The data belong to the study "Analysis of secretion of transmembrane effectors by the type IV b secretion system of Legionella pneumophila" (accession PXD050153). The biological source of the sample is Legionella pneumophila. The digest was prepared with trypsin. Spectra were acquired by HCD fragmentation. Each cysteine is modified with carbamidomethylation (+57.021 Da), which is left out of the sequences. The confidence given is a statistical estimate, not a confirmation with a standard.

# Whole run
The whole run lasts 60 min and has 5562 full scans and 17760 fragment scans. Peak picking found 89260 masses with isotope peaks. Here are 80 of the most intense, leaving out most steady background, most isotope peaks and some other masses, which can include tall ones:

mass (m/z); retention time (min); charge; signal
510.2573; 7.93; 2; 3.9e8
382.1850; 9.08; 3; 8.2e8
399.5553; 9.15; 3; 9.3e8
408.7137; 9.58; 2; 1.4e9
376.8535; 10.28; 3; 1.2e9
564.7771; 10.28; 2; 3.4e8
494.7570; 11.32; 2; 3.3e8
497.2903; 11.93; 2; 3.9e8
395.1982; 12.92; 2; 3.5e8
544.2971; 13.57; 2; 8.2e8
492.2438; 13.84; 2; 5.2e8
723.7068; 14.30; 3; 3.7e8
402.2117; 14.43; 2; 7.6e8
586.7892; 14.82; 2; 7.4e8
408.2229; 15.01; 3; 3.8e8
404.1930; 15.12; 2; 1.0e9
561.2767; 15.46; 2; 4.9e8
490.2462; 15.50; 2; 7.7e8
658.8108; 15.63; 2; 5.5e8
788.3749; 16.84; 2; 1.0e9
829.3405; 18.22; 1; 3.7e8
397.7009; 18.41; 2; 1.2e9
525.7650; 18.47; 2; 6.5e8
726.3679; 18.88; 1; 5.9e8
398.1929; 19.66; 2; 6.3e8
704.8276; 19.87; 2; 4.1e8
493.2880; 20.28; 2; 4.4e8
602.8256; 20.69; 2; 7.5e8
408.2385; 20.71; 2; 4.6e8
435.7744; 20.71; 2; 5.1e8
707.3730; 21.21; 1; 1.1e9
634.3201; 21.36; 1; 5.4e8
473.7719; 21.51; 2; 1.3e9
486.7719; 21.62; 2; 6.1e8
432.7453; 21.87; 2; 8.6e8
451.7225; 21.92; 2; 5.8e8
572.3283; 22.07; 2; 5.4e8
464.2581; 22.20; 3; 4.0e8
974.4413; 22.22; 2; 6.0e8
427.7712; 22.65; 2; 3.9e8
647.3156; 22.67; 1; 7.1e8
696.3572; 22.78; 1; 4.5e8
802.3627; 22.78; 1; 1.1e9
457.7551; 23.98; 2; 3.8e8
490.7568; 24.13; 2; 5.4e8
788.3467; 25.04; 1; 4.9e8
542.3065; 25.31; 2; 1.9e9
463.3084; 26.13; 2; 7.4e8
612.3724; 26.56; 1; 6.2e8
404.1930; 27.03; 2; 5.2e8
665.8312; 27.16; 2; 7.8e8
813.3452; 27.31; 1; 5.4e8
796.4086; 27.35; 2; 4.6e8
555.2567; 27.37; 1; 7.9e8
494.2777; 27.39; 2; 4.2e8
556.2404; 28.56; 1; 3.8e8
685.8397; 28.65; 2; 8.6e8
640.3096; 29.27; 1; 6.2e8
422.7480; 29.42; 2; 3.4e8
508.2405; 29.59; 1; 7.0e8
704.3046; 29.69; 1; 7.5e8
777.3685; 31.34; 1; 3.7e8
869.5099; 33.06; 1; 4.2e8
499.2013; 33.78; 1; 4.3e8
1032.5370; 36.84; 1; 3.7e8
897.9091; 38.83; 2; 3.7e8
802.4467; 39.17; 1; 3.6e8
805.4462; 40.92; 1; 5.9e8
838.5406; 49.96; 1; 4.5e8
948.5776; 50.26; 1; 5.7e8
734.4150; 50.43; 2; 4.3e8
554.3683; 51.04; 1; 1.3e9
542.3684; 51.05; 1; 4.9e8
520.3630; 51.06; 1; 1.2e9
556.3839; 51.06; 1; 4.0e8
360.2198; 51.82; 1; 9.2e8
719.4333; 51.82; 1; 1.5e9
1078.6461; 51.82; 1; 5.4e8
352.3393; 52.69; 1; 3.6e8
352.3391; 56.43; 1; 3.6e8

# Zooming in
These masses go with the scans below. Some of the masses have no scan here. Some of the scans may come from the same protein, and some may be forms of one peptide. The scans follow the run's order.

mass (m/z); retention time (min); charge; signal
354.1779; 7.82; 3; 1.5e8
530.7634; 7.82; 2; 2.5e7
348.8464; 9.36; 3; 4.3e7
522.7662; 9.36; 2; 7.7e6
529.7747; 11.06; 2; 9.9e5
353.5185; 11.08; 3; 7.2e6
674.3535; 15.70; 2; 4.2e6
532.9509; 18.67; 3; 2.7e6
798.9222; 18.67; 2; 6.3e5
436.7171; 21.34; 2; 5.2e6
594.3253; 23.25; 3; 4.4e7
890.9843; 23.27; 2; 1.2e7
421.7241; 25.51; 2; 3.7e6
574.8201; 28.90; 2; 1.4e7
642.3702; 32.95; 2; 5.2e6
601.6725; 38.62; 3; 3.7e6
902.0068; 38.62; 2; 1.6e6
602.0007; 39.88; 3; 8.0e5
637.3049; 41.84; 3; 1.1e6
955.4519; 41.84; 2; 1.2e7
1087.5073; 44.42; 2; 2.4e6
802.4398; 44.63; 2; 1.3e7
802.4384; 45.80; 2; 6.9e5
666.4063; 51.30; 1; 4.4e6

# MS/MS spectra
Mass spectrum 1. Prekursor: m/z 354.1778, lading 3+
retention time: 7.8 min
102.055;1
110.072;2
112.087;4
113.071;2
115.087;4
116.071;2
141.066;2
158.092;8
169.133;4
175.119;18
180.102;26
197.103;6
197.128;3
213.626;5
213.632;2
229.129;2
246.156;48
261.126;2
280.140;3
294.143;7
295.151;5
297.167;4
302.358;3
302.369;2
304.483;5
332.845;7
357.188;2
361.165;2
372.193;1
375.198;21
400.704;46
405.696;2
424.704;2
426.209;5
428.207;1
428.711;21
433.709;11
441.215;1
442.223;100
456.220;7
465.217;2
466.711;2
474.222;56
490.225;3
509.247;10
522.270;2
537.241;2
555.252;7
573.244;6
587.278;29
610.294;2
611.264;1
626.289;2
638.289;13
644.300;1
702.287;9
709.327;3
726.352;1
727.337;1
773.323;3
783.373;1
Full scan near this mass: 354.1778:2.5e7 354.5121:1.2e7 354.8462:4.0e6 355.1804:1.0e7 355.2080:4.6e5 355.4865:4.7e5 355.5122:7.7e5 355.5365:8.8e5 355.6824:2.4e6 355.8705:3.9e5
Annotation: y1+ +R 175.12; y2+ +A 246.16; y3+ +E 375.20; y4+ +D 490.23; y5+ +P 587.28; y5++ 294.14; y6++ +R 372.19; y7++ +G 400.70; y8++ +M[+15.9949] 474.22; b2+ +IM[+15.9949] 261.13; y1-NH3+ 158.09; y2-NH3+ 229.13; y3-H2O+ 357.19; y6-NH3+ 726.35; y7-NH3+ 783.37; y8-CH4SO++ 442.22; y8-H2O++ 465.22; b2-CH4SO+ 197.13; p-CH4SO+++ 332.85; int. M[+15.9949]GR 361.17; int. GRPD 426.21; imm. E 102.06; imm. R-NH3 112.09
What it could be:
* IM[+15.9949]GRPDEAR	0.99

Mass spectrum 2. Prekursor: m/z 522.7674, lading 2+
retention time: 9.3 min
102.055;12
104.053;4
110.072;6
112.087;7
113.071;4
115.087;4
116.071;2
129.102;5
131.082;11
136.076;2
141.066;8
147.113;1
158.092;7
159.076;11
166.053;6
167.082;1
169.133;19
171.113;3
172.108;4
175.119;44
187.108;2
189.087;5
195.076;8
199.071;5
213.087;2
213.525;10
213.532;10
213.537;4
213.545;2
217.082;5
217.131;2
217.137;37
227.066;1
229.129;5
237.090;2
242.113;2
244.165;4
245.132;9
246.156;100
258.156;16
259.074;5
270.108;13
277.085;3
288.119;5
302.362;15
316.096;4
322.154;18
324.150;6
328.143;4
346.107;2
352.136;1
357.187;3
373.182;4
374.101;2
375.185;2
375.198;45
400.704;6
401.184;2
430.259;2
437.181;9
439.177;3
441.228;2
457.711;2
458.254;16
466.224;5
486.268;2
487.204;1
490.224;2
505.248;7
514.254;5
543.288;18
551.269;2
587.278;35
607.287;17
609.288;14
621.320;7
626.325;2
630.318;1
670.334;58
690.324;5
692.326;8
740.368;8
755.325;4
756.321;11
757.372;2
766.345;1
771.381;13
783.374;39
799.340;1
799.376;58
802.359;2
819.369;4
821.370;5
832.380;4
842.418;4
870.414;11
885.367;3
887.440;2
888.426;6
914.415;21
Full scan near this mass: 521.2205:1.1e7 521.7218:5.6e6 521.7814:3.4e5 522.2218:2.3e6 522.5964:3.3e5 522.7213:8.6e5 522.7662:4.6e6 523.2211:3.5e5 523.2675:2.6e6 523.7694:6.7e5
Compared with scan 1, the neutral mass is about 15.99 Da lighter. The peaks in common include that scan's y1+, y2+, y3+, y4+, y5+ and y7++. Shifted by that mass, divided by the ion's charge: scan 1's b2+ to 245.13, y8++ to 466.22.
Annotation: y1+ +R 175.12; y2+ +A 246.16; y3+ +E 375.20; y4+ +D 490.22; y5+ +P 587.28; y7++ +GR 400.70; y8++ +M 466.22; b2+ +IM 245.13; b4+ +GR 458.25; b6+ +PD 670.33; b7+ +E 799.38; b8+ +A 870.41; y1-NH3+ 158.09; y2-NH3+ 229.13; y3-H2O+ 357.19; y7-NH3+ 783.37; y8-NH3+ 914.42; y8-NH3++ 457.71; b4-NH3+ 441.23; a2+ 217.14; a4+ 430.26; a7+ 771.38; a8+ 842.42; p-NH3++ 514.25; int. PD 213.09; imm. E 102.06; imm. M 104.05; imm. R-NH3 112.09
What it could be:
* IMGRPDEAR	0.99

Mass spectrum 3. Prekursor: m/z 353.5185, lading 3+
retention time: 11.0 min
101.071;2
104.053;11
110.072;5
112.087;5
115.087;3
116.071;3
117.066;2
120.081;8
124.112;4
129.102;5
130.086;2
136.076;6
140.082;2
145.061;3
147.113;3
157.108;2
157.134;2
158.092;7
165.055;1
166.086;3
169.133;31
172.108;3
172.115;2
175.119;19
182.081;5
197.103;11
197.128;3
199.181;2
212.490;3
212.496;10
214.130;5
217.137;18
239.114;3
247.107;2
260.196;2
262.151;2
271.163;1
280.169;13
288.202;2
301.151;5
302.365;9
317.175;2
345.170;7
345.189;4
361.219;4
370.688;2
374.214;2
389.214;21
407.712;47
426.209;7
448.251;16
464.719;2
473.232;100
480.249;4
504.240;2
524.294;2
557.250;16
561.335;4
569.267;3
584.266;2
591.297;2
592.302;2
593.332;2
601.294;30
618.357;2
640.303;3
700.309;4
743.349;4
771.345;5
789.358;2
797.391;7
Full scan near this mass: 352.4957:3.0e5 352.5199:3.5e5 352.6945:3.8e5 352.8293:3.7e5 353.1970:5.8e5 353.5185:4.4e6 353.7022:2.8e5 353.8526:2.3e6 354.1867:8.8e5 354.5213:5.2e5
Compared with scan 2, the neutral mass is about 14.01 Da heavier. Shared peaks include scan 2's y1+. Shifted by that mass, divided by the ion's charge: that scan's y3+ to 389.21, y4+ to 504.24, y5+ to 601.29, y7++ to 407.71, y8++ to 473.23.
Annotation: y1+ +R 175.12; y3+ +E[+14.0157]A 389.21; y4+ +D 504.24; y5+ +P 601.29; y5++ 301.15; y7++ +GR 407.71; y8++ +M 473.23; y1-H2O+ 157.11; y1-NH3+ 158.09; y5-NH3+ 584.27; y6-NH3++ 370.69; y7-NH3+ 797.39; y8-NH3++ 464.72; a2+ 217.14; int. GR 214.13; int. MGR 345.17; int. GRPD 426.21; imm. M 104.05; imm. R-NH3 112.09
What it could be:
* IMGRPDE[+14.0157]AR	0.85
* anything else	0.15

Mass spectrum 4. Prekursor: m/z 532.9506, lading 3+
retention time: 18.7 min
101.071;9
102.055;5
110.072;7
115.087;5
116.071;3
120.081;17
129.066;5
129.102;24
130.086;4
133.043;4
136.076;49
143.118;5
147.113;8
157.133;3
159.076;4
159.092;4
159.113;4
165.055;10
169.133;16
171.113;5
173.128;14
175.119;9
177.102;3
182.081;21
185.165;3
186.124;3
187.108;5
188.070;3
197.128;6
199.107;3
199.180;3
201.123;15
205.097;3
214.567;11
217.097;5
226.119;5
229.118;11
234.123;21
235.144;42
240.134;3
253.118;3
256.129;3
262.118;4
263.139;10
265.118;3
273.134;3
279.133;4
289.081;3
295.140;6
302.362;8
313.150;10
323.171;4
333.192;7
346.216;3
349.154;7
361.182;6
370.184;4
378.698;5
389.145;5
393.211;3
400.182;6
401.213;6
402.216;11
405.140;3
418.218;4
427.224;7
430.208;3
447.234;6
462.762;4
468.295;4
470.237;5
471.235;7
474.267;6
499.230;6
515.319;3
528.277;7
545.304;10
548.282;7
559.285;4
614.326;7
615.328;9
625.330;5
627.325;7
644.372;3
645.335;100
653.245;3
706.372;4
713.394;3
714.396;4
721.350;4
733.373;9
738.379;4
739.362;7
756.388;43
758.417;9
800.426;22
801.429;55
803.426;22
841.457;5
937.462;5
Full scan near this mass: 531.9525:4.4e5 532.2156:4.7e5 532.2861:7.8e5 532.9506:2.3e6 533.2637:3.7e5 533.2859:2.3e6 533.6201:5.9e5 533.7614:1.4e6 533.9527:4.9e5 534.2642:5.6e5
Annotation: y1+ +K 147.11; y2+ +W 333.19; y3+ +N 447.23; y4+ +T 548.28; y5+ +P 645.34; y5++ 323.17; y7+ +PV 841.46; b2+ +VE 229.12; b7+ 756.39; b7++ 378.70; b8++ +P 427.22; y1-H2O+ 129.10; y1-NH3+ 130.09; y3-NH3+ 430.21; y5-H2O+ 627.33; b7-H2O+ 738.38; b7-NH3+ 739.36; b7-NH3++ 370.18; b8-H2O++ 418.22; a2+ 201.12; int. PTN-H2O 295.14; int. PTN 313.15; int. PTSN 400.18; int. PTNW 499.23; imm. E 102.06; imm. W 159.09
What it could be:
* VEKPTSNPVPTNWK	0.99

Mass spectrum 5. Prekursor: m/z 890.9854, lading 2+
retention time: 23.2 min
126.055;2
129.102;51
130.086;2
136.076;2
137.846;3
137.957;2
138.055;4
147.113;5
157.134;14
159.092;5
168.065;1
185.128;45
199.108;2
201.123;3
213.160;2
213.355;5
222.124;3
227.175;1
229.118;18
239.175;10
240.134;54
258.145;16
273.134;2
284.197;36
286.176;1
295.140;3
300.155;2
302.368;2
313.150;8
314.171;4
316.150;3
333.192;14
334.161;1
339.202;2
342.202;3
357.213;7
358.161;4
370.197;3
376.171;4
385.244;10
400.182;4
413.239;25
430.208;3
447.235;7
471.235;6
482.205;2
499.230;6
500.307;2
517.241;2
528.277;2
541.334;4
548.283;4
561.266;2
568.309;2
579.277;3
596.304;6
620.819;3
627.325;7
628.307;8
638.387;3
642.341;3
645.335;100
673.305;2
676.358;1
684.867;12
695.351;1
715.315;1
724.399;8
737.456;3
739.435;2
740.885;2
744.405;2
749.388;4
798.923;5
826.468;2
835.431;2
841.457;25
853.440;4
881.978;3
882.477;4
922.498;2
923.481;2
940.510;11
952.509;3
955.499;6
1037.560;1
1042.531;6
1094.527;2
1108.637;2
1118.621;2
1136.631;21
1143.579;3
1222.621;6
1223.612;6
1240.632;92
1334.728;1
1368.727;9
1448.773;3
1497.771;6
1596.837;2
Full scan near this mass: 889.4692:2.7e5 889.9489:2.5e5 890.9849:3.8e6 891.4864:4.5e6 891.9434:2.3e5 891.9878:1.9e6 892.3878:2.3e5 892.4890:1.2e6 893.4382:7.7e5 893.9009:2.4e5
Against scan 4, this peptide measures about 184.13 Da heavier. The peaks in common include scan 4's y1+, y2+, y3+, y4+, y5+ and y7+. Shifted by that mass: scan 4's b2+ to 413.24 (b4+ here), b7+ to 940.51 (b9+ here).
Annotation: y1+ +K 147.11; y2+ +W 333.19; y3+ +N 447.24; y4+ +T 548.28; y5+ +P 645.34; y6+ +V 744.41; y7+ +P 841.46; y8+ +N 955.50; y9+ +S 1042.53; y10+ +T 1143.58; y11+ +P 1240.63; y11++ 620.82; y12+ +K 1368.73; y12++ 684.87; y13+ +E 1497.77; y13++ 749.39; y14+ +V 1596.84; y14++ 798.92; b2+ +AL 185.13; b3+ +V 284.20; b4+ +E 413.24; b5+ +K 541.33; b6+ +P 638.39; b7+ +T 739.44; b8+ +S 826.47; b9+ +N 940.51; b10+ +P 1037.56; b11+ +V 1136.63; b13+ +PT 1334.73; b14+ +N 1448.77; y1-H2O+ 129.10; y1-NH3+ 130.09; y3-NH3+ 430.21; y5-H2O+ 627.33; y5-NH3+ 628.31; y11-H2O+ 1222.62; y11-NH3+ 1223.61; y12-NH3++ 676.36; b9-H2O+ 922.50; b9-NH3+ 923.48; b11-H2O+ 1118.62; a2+ 157.13; a4+ 385.24; a11+ 1108.64; p-H2O++ 881.98; p-NH3++ 882.48; int. PT 199.11; int. VE-CO 201.12; int. LV 213.16; int. VE 229.12; int. EK-H2O 240.13; int. EK 258.15; int. PTN-H2O 295.14; int. PTN 313.15; int. VEK-H2O 339.20; int. LVE 342.20; int. VEK 357.21; int. PTSN 400.18; int. PTNW 499.23; int. PTSNPV 596.30; int. PVPTNW 695.35; imm. W 159.09
What it could be:
* ALVEKPTSNPVPTNWK	0.99

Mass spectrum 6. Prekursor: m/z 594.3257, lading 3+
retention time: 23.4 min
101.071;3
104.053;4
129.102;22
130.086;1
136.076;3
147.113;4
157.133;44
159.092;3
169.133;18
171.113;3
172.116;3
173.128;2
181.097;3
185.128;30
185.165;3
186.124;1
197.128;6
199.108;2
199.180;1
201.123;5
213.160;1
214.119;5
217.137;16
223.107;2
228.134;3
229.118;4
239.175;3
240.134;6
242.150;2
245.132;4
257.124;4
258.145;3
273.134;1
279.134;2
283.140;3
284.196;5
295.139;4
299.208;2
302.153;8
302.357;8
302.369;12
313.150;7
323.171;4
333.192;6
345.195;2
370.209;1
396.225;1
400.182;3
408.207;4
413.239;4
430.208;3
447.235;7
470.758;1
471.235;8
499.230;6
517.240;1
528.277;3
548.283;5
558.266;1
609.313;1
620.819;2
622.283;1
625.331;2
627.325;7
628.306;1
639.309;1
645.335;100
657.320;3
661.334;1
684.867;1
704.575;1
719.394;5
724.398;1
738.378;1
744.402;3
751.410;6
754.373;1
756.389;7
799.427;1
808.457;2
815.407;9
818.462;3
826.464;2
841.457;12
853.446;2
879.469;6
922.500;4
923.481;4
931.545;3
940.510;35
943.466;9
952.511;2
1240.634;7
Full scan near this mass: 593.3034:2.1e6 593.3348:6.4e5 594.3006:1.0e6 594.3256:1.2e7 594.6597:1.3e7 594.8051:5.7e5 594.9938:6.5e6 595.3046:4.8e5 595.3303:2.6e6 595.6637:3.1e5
Same neutral mass as scan 5, in a different charge state and at about the same time. The peaks in common include that scan's y3+, y4+, y5+, y6+, y7+, y11+, y11++ and y12++.
Annotation: y1+ +K 147.11; y2+ +W 333.19; y3+ +N 447.24; y4+ +T 548.28; y5+ +P 645.34; y5++ 323.17; y6+ +V 744.40; y7+ +P 841.46; y11+ 1240.63; y11++ 620.82; y12++ +K 684.87; b2+ +AL 185.13; b3+ +V 284.20; b4+ +E 413.24; b8+ 826.46; b9+ +N 940.51; b9++ 470.76; y1-H2O+ 129.10; y1-NH3+ 130.09; y3-NH3+ 430.21; y5-H2O+ 627.33; y5-NH3+ 628.31; b8-H2O+ 808.46; b9-H2O+ 922.50; b9-NH3+ 923.48; a2+ 157.13; int. PV-CO 169.13; int. PT-CO 171.11; int. PT-H2O 181.10; int. LV-CO 185.17; int. PV 197.13; int. PT 199.11; int. VE-CO 201.12; int. LV 213.16; int. VE 229.12; int. EK-H2O 240.13; int. EK 258.15; int. PTN-H2O 295.14; int. PTN 313.15; int. PTSN 400.18; int. PTNW 499.23; imm. W 159.09
What it could be:
* ALVEKPTSNPVPTNWK	0.99

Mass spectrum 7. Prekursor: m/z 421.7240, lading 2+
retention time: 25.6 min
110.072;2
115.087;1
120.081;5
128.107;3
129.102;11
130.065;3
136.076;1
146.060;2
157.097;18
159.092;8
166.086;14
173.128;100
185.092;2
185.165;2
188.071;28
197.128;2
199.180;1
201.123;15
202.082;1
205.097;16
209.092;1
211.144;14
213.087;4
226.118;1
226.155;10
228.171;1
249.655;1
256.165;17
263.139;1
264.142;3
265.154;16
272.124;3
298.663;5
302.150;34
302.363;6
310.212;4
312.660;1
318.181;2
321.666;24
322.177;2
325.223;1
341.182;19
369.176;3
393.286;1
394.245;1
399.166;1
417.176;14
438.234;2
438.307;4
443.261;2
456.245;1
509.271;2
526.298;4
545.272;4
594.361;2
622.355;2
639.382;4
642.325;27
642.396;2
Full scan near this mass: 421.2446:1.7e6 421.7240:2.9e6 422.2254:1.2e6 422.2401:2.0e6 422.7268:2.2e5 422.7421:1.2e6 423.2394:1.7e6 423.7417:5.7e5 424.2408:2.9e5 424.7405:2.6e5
Annotation: y1+ +W 205.10; y2+ +P 302.15; y3+ +D 417.18; y4+ +K 545.27; y5+ +P 642.33; y5++ 321.67; b2+ +SL 201.12; y3-H2O+ 399.17; y5-H2O++ 312.66; a2+ 173.13; int. DP-CO 185.09; int. LP 211.14; int. DP 213.09; int. PK 226.16; int. PKD 341.18; int. PKDP 438.23; imm. W 159.09
What it could be:
* SLPKDPW	0.95

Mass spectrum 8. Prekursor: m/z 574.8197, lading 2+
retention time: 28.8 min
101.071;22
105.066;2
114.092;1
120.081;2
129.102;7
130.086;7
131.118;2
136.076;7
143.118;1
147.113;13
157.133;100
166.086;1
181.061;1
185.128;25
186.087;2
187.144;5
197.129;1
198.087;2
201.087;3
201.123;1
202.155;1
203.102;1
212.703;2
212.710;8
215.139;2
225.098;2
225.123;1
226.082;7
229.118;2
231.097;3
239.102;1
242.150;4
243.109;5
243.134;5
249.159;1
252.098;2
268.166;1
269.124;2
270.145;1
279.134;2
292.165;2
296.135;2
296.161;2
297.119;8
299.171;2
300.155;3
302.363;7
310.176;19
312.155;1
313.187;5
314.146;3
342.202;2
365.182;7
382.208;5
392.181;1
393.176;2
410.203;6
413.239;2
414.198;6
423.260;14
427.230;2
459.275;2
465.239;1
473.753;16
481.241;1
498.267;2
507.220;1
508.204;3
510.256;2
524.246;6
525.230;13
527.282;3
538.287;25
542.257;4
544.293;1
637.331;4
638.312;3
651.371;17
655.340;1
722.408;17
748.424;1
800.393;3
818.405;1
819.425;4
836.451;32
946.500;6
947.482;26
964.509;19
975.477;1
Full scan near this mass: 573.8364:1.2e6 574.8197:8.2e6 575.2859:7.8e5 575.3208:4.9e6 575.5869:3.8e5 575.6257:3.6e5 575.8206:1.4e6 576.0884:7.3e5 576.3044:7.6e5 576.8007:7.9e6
Annotation: y1+ +K 147.11; y2+ +Y 310.18; y3+ +L 423.26; y4+ +D 538.29; y5+ +L 651.37; y6+ +A 722.41; y7+ +N 836.45; y8+ +Q 964.51; b2+ +AI 185.13; b3+ +Q 313.19; b4+ +N 427.23; b5+ +A 498.27; y1-H2O+ 129.10; y1-NH3+ 130.09; y2-H2O+ 292.17; y7-NH3+ 819.43; y8-H2O+ 946.50; y8-NH3+ 947.48; y8-H2O++ 473.75; b3-NH3+ 296.16; b4-NH3+ 410.20; b5-NH3+ 481.24; a2+ 157.13; int. NA 186.09; int. LD-CO 201.12; int. LD 229.12; int. IQ 242.15; int. QN 243.11; int. NAL 299.17; int. ALD 300.16; int. QNA 314.15; int. LDL 342.20; int. DLY 392.18; int. ALDL 413.24; int. NALD 414.20; imm. Q 101.07; imm. Y 136.08
What it could be:
* AIQNALDLYK	0.99

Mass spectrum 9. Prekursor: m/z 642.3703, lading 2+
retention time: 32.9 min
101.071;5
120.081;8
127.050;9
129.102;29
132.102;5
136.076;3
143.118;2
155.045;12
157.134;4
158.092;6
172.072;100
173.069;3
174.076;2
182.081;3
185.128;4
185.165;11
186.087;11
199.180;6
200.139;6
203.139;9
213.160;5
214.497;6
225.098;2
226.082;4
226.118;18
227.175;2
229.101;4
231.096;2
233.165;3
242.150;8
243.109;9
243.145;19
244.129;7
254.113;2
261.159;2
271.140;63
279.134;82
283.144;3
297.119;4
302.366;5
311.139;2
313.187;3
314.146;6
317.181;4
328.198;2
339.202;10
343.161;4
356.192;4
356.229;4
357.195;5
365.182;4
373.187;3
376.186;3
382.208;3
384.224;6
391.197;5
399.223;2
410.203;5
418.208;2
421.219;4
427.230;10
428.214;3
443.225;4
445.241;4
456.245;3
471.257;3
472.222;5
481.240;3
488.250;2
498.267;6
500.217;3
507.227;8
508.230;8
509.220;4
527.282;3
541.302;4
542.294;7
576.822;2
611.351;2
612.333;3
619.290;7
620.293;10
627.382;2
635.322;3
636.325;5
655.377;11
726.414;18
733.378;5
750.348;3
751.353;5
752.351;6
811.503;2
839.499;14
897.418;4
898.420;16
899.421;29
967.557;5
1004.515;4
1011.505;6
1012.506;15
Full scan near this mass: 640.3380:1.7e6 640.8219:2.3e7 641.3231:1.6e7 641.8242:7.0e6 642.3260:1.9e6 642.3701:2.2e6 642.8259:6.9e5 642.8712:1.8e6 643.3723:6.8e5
Annotation: y1+ +L 132.10; y2+ +A 203.14; y3+ +N 317.18; y4+ +Q 445.24; b2+ +AK 200.14; b3+ +Q 328.20; b4+ +D 443.23; b5+ +V 542.29; b6+ +L 655.38; b7+ +A 726.41; b8+ +I 839.50; b9+ +Q 967.56; b10++ +N 541.30; b11++ +A 576.82; y2-H2O+ 185.13; y4-H2O+ 427.23; y4-NH3+ 428.21; y6-NH3+ 612.33; a6+ 627.38; a8+ 811.50; imm. Q 101.07
What it could be:
* AKQDVLAIQNAL	0.90

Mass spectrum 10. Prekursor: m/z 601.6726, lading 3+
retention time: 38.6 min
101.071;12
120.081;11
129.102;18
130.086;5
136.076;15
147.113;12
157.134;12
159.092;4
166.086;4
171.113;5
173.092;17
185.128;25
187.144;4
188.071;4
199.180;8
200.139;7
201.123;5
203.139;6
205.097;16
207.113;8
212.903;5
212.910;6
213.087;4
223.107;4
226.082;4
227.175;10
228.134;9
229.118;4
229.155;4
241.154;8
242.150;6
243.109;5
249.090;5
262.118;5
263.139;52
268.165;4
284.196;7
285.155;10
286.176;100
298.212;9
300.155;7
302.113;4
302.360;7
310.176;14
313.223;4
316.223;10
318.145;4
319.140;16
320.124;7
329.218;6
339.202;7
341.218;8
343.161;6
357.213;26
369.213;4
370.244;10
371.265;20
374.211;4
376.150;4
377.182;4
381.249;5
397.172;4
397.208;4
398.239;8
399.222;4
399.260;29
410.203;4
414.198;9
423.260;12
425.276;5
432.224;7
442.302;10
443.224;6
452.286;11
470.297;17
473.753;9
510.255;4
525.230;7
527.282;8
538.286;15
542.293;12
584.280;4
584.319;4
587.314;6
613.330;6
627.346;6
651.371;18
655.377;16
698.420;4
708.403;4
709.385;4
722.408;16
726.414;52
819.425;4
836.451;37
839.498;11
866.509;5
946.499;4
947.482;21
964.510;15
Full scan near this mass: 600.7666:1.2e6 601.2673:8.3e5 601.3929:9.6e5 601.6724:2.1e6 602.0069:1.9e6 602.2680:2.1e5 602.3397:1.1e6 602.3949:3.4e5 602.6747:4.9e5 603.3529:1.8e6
Against scan 9, the neutral mass is about 519.27 Da heavier. The peaks in common include that scan's b2+, b4+, b5+, b6+, b7+ and b8+. Moved by the same mass: scan 9's y1+ to 651.37 (y5+ here), y2+ to 722.41 (y6+ here), y3+ to 836.45 (y7+ here), y4+ to 964.51 (y8+ here).
Annotation: y1+ +K 147.11; y2+ +Y 310.18; y3+ +L 423.26; y4+ +D 538.29; y5+ +L 651.37; y6+ +A 722.41; y7+ +N 836.45; y8+ +Q 964.51; b2+ +AK 200.14; b4+ +QD 443.22; b5+ +V 542.29; b6+ +L 655.38; b7+ +A 726.41; b8+ +I 839.50; y1-H2O+ 129.10; y1-NH3+ 130.09; y7-NH3+ 819.43; y8-H2O+ 946.50; y8-NH3+ 947.48; y8-H2O++ 473.75; b5-NH3++ 263.14; b7-H2O+ 708.40; b7-NH3+ 709.39; a7+ 698.42; int. VLA 284.20; int. LAI 298.21; int. ALD 300.16; int. QDV 343.16; int. DVLA 399.22; int. NALD 414.20; imm. Q 101.07; imm. Y 136.08
What it could be:
* AKQDVLAIQNALDLYK	0.99

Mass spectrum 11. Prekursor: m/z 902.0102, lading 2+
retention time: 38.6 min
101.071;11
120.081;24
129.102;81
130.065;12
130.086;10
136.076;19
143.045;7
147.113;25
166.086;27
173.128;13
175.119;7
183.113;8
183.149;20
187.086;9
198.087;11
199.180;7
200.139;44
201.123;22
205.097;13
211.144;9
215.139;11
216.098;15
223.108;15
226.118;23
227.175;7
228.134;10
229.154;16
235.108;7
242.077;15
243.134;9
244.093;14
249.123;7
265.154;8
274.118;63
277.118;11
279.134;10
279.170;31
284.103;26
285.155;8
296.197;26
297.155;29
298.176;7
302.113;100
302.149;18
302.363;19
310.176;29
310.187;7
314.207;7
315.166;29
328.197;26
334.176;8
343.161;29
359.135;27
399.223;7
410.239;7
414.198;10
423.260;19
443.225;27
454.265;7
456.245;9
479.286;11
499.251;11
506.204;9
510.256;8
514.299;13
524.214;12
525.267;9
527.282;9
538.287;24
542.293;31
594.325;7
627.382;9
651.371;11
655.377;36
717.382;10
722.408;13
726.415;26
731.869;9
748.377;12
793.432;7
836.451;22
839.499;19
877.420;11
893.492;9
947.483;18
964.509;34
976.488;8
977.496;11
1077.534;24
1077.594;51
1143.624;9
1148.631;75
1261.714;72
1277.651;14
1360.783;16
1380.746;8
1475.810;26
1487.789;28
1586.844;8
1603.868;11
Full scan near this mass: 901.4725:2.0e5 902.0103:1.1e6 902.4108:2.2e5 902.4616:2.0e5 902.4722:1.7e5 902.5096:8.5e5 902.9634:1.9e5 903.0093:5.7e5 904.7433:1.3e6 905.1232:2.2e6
The same neutral mass as scan 10, at another charge and at about the same time. Recurring here: scan 10's y1+, y2+, y3+, y4+, y5+, y6+, y7+ and y8+.
Annotation: y1+ +K 147.11; y2+ +Y 310.18; y3+ +L 423.26; y4+ +D 538.29; y5+ +L 651.37; y6+ +A 722.41; y7+ +N 836.45; y8+ +Q 964.51; y9+ +I 1077.59; y10+ +A 1148.63; y11+ +L 1261.71; y12+ +V 1360.78; y13+ +D 1475.81; y14+ +Q 1603.87; b2+ +AK 200.14; b3+ +Q 328.20; b4+ +D 443.23; b5+ +V 542.29; b6+ +L 655.38; b7+ +A 726.42; b8+ +I 839.50; b13+ 1380.75; y1-H2O+ 129.10; y1-NH3+ 130.09; y8-NH3+ 947.48; y14-NH3+ 1586.84; y14-H2O++ 793.43; b2-NH3+ 183.11; b3-H2O+ 310.19; b5-NH3+ 525.27; a5+ 514.30; a6+ 627.38; p-NH3++ 893.49; int. QDV 343.16; int. DVLA 399.22; int. NALD 414.20; int. QDVL 456.25; imm. Q 101.07; imm. Y 136.08
What it could be:
* AKQDVLAIQNALDLYK	0.90

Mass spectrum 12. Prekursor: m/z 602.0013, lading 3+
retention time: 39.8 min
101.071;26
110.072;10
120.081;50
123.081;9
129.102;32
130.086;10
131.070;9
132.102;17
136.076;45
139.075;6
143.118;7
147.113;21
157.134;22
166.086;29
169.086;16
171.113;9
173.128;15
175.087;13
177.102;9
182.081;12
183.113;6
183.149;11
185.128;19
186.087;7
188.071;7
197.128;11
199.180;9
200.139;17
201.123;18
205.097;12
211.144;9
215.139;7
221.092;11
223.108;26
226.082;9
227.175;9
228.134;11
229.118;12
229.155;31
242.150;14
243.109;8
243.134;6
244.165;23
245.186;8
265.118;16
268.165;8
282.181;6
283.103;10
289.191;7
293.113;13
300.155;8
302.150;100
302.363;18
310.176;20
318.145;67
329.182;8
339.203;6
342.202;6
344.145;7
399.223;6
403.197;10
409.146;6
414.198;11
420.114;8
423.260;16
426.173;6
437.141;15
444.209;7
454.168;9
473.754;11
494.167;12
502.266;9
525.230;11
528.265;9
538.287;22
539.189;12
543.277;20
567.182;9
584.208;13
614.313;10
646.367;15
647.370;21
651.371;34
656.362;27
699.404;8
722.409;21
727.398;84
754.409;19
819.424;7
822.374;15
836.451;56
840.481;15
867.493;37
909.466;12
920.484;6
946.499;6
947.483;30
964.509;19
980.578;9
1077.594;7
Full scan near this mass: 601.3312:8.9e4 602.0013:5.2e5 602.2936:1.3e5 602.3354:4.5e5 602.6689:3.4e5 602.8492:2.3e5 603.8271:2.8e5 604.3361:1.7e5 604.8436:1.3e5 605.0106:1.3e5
Compared with scan 11, the neutral mass is about 0.98 Da heavier. Shared peaks include scan 11's y2+, y3+, y4+, y5+, y6+, y7+, y8+ and y9+. Shifted by that mass: that scan's b3+ to 329.18, b4+ to 444.21, b5+ to 543.28, b6+ to 656.36, b7+ to 727.40.
Annotation: y1+ +K 147.11; y2+ +Y 310.18; y3+ +L 423.26; y4+ +D 538.29; y5+ +L 651.37; y6+ +A 722.41; y7+ +N 836.45; y8+ +Q 964.51; y9+ +I 1077.59; b2+ +AK 200.14; b3+ +Q[+0.9840] 329.18; b4+ +D 444.21; b5+ +V 543.28; b6+ +L 656.36; b7+ +A 727.40; b8+ +I 840.48; y1-H2O+ 129.10; y1-NH3+ 130.09; y7-NH3+ 819.42; y8-H2O+ 946.50; y8-NH3+ 947.48; y8-H2O++ 473.75; b2-NH3+ 183.11; a7+ 699.40; int. ALD 300.16; int. LDL 342.20; int. Q[+0.9840]DV 344.15; int. DVLA 399.22; int. NALD 414.20; imm. Q 101.07; imm. Y 136.08
What it could be:
* AKQ[+0.9840]DVLAIQNALDLYK	0.95

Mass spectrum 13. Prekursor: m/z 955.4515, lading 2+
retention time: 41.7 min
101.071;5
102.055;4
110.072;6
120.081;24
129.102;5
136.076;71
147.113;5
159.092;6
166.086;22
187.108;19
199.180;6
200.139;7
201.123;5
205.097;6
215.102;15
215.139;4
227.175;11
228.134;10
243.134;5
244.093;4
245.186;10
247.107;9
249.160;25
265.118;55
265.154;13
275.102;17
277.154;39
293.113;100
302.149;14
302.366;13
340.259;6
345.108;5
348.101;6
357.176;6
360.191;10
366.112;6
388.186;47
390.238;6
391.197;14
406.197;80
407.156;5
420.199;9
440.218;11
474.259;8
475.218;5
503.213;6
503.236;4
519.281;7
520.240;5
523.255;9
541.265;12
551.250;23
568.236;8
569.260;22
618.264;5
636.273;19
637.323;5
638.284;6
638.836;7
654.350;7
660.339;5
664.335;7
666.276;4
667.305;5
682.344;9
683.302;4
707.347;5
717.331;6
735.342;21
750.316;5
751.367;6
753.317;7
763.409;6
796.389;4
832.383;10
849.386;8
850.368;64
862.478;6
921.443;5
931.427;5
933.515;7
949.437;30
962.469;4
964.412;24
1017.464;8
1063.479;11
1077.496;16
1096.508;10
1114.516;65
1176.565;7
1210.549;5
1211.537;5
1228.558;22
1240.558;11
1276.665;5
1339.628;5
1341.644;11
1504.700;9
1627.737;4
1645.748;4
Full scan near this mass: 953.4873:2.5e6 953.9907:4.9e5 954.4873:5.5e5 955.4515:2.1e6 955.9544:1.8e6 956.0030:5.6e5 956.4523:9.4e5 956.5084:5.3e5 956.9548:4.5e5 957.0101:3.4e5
Annotation: y1+ +F 166.09; y2+ +V 265.15; y7+ 832.38; y9+ +GQ 1017.46; y10+ +P 1114.52; y11+ +N 1228.56; y12+ +L 1341.64; y13+ +Y 1504.70; b2+ +EY 293.11; b3+ +L 406.20; b4+ +Y 569.26; b5+ +L 682.34; b6+ +N 796.39; b14+ 1645.75; y10-H2O+ 1096.51; y11-H2O+ 1210.55; y11-NH3+ 1211.54; b2-H2O+ 275.10; b3-H2O+ 388.19; b4-H2O+ 551.25; b5-H2O+ 664.34; b14-H2O+ 1627.74; a1+ 102.06; a2+ 265.12; a4+ 541.27; a5+ 654.35; int. DV-CO 187.11; int. LN-CO 200.14; int. DV 215.10; int. LN 228.13; int. YL-CO 249.16; int. YL 277.15; int. LYL 390.24; int. YLN 391.20; int. PGQH 420.20; int. YLY 440.22; int. PGQHTD 636.27; imm. Q 101.07; imm. H 110.07; imm. F 120.08; imm. Y 136.08
What it could be:
* EYLYLNPGQHTDVDVF	0.99

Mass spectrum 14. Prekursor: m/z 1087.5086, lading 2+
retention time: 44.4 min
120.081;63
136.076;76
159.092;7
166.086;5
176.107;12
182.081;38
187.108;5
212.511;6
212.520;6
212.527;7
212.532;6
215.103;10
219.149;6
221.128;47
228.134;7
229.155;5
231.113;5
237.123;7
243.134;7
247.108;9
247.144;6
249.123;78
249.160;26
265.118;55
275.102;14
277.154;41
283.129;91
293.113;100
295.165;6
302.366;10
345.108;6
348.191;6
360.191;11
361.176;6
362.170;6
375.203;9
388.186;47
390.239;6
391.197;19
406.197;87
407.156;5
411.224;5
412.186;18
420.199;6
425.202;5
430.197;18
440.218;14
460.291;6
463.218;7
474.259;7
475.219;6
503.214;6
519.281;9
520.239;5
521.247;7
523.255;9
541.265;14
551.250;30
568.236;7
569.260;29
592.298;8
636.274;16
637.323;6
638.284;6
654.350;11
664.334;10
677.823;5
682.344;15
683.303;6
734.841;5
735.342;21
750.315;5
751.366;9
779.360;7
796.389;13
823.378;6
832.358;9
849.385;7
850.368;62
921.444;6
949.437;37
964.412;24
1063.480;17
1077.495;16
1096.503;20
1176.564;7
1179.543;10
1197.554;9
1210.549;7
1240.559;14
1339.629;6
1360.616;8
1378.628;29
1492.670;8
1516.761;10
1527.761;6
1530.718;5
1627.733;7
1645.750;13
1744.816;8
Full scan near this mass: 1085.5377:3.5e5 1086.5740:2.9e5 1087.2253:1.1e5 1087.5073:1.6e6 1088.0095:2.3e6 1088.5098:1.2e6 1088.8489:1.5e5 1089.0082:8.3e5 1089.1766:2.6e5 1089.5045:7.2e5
Compared with scan 13, this peptide measures about 264.11 Da heavier. Shared peaks include scan 13's b2+, b3+, b4+, b5+, b6+ and b14+. Shifted by that mass: that scan's y1+ to 430.20 (y3+ here), y7+ to 1096.50 (y9+ here), y10+ to 1378.63 (y12+ here), y11+ to 1492.67 (y13+ here).
Annotation: y1+ +Y 182.08; y2+ +T 283.13; y3+ +F 430.20; y9+ 1096.50; y12+ +PGQ 1378.63; y13+ +N 1492.67; b2+ +EY 293.11; b3+ +L 406.20; b4+ +Y 569.26; b5+ +L 682.34; b6+ +N 796.39; b13+ 1530.72; b14+ +D 1645.75; b14++ 823.38; b15+ +V 1744.82; y3-H2O+ 412.19; y12-H2O+ 1360.62; b2-H2O+ 275.10; b3-H2O+ 388.19; b4-H2O+ 551.25; b5-H2O+ 664.33; b6-NH3+ 779.36; b14-H2O+ 1627.73; a2+ 265.12; a4+ 541.27; a5+ 654.35; int. DV-CO 187.11; int. DV 215.10; int. VF-CO 219.15; int. FT-CO 221.13; int. LN 228.13; int. FT-H2O 231.11; int. VF 247.14; int. FT 249.12; int. YL-CO 249.16; int. YL 277.15; int. VFT 348.19; int. DVF 362.17; int. LYL 390.24; int. YLN 391.20; int. PGQH 420.20; int. YLY 440.22; int. DVFT 463.22; int. PGQHT 521.25; int. PGQHTD 636.27; imm. F 120.08; imm. Y 136.08
What it could be:
* EYLYLNPGQHTDVDVFTY	0.99

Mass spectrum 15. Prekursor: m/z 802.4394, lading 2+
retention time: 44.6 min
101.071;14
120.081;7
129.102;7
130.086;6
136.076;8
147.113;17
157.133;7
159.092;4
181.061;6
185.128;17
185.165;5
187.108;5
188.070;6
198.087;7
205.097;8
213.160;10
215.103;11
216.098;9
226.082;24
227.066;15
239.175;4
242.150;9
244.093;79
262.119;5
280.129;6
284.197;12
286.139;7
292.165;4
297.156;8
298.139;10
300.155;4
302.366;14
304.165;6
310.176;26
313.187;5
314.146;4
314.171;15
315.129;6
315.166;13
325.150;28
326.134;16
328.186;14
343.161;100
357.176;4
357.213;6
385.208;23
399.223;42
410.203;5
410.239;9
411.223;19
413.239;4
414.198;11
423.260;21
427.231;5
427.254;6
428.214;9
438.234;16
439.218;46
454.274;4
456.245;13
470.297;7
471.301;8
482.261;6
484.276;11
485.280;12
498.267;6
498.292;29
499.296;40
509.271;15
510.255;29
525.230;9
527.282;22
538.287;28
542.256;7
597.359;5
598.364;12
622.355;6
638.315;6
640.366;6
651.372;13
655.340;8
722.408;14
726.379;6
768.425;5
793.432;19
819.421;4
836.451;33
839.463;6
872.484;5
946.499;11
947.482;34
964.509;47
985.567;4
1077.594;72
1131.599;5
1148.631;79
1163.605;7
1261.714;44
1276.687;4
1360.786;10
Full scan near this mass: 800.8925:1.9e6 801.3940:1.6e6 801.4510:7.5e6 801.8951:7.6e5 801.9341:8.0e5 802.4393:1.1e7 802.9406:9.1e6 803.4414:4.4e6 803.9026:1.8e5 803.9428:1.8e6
Against scan 10, this peptide measures about 199.13 Da lighter. Shared peaks include scan 10's y1+, y2+, y3+, y4+, y5+, y6+, y7+ and y8+. Shifted by that mass: scan 10's b4+ to 244.09 (b2+ here), b5+ to 343.16 (b3+ here), b6+ to 456.25 (b4+ here), b7+ to 527.28 (b5+ here), b8+ to 640.37 (b6+ here).
Annotation: y1+ +K 147.11; y2+ +Y 310.18; y3+ +L 423.26; y4+ +D 538.29; y5+ +L 651.37; y6+ +A 722.41; y7+ +N 836.45; y8+ +Q 964.51; y9+ +I 1077.59; y10+ +A 1148.63; y11+ +L 1261.71; y12+ +V 1360.79; b2+ +QD 244.09; b3+ +V 343.16; b4+ +L 456.25; b5+ +A 527.28; b6+ +I 640.37; b7+ +Q 768.43; y1-H2O+ 129.10; y1-NH3+ 130.09; y2-H2O+ 292.17; y7-NH3+ 819.42; y8-H2O+ 946.50; y8-NH3+ 947.48; y10-NH3+ 1131.60; b2-H2O+ 226.08; b2-NH3+ 227.07; b3-H2O+ 325.15; b3-NH3+ 326.13; b4-H2O+ 438.23; b4-NH3+ 439.22; b5-H2O+ 509.27; b5-NH3+ 510.26; b6-H2O+ 622.36; b11-H2O+ 1163.61; b12-H2O+ 1276.69; a1+ 101.07; a2+ 216.10; a3+ 315.17; p-H2O++ 793.43; int. LA-CO 157.13; int. LA 185.13; int. VL-CO 185.17; int. DV-CO 187.11; int. VL 213.16; int. DV 215.10; int. IQ 242.15; int. VLA 284.20; int. ALD 300.16; int. AIQ 313.19; int. QNA 314.15; int. DVL 328.19; int. DVLA 399.22; int. ALDL 413.24; int. NALD 414.20; int. AIQN 427.23; imm. Y 136.08
What it could be:
* QDVLAIQNALDLYK	0.99

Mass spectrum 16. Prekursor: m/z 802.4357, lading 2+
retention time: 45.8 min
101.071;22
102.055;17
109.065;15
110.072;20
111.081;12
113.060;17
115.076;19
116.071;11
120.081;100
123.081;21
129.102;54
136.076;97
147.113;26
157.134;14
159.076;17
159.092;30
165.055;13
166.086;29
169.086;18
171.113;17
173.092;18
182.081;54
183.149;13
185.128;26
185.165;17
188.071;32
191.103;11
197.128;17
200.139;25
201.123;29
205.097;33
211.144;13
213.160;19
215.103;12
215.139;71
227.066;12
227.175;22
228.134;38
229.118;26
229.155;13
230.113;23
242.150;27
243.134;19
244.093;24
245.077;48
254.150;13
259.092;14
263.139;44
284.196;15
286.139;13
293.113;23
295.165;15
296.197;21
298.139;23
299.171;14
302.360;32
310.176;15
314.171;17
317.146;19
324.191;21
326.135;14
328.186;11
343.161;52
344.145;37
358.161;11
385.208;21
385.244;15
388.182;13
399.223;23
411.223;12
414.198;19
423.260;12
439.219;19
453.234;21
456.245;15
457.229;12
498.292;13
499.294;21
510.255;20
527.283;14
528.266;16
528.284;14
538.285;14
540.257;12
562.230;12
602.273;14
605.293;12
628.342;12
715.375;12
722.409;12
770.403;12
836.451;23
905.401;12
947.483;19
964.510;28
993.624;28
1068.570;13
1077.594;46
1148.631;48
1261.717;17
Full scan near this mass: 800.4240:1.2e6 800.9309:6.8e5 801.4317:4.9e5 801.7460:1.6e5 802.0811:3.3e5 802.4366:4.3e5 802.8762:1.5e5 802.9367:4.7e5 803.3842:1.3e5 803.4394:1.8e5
The same precursor as scan 15. The peaks in common include that scan's y3+, y4+, y6+, y7+, y8+, y9+, y10+ and y11+.
Annotation: y1+ +K 147.11; y2+ +Y 310.18; y3+ +L 423.26; y4+ +D 538.29; y6+ +AL 722.41; y7+ +N 836.45; y8+ +Q 964.51; y9+ +I 1077.59; y10+ +A 1148.63; y11+ +L 1261.72; b2+ +QD 244.09; b3+ +V 343.16; b4+ +L 456.25; b5+ +A 527.28; y1-H2O+ 129.10; y8-NH3+ 947.48; b2-NH3+ 227.07; b3-NH3+ 326.14; b4-NH3+ 439.22; b5-NH3+ 510.26; a1+ 101.07; int. VLA 284.20; int. NAL 299.17; int. DVL 328.19; int. DVLA 399.22; int. NALD 414.20; imm. Y 136.08
What it could be:
* QDVLAIQNALDLYK	0.99

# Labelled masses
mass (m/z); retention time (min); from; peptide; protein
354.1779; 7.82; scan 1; IM[+15.9949]GRPDEAR; gspG
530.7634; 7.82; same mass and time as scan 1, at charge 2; IM[+15.9949]GRPDEAR; gspG
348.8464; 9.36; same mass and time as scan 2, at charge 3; IMGRPDEAR; gspG
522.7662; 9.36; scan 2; IMGRPDEAR; gspG
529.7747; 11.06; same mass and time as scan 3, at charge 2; IMGRPDE[+14.0157]AR; gspG
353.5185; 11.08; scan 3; IMGRPDE[+14.0157]AR; gspG
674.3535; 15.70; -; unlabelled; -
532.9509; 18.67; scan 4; VEKPTSNPVPTNWK; gspG
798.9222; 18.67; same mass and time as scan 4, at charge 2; VEKPTSNPVPTNWK; gspG
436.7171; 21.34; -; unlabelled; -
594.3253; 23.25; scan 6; ALVEKPTSNPVPTNWK; gspG
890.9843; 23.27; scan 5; ALVEKPTSNPVPTNWK; gspG
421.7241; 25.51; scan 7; SLPKDPW; gspG
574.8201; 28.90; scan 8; AIQNALDLYK; gspG
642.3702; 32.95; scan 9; AKQDVLAIQNAL; gspG
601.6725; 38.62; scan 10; AKQDVLAIQNALDLYK; gspG
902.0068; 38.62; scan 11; AKQDVLAIQNALDLYK; gspG
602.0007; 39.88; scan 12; AKQ[+0.9840]DVLAIQNALDLYK; gspG
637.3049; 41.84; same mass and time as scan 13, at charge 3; EYLYLNPGQHTDVDVF; gspG
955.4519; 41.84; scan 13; EYLYLNPGQHTDVDVF; gspG
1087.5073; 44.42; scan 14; EYLYLNPGQHTDVDVFTY; gspG
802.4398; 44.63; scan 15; QDVLAIQNALDLYK; gspG
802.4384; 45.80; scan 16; QDVLAIQNALDLYK; gspG
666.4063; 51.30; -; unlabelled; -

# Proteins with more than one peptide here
- Scans 1, 2, 3, 4, 5, 6, 7, 8, 9, 10, 11, 12, 13, 14, 15 and 16: 10 peptides of Type II secretion system core protein G (gspG, A0AAN5Q898). These scans cover residues 30-38, 42-57, 72-87, 92-98 and 101-118 of its 140 residues.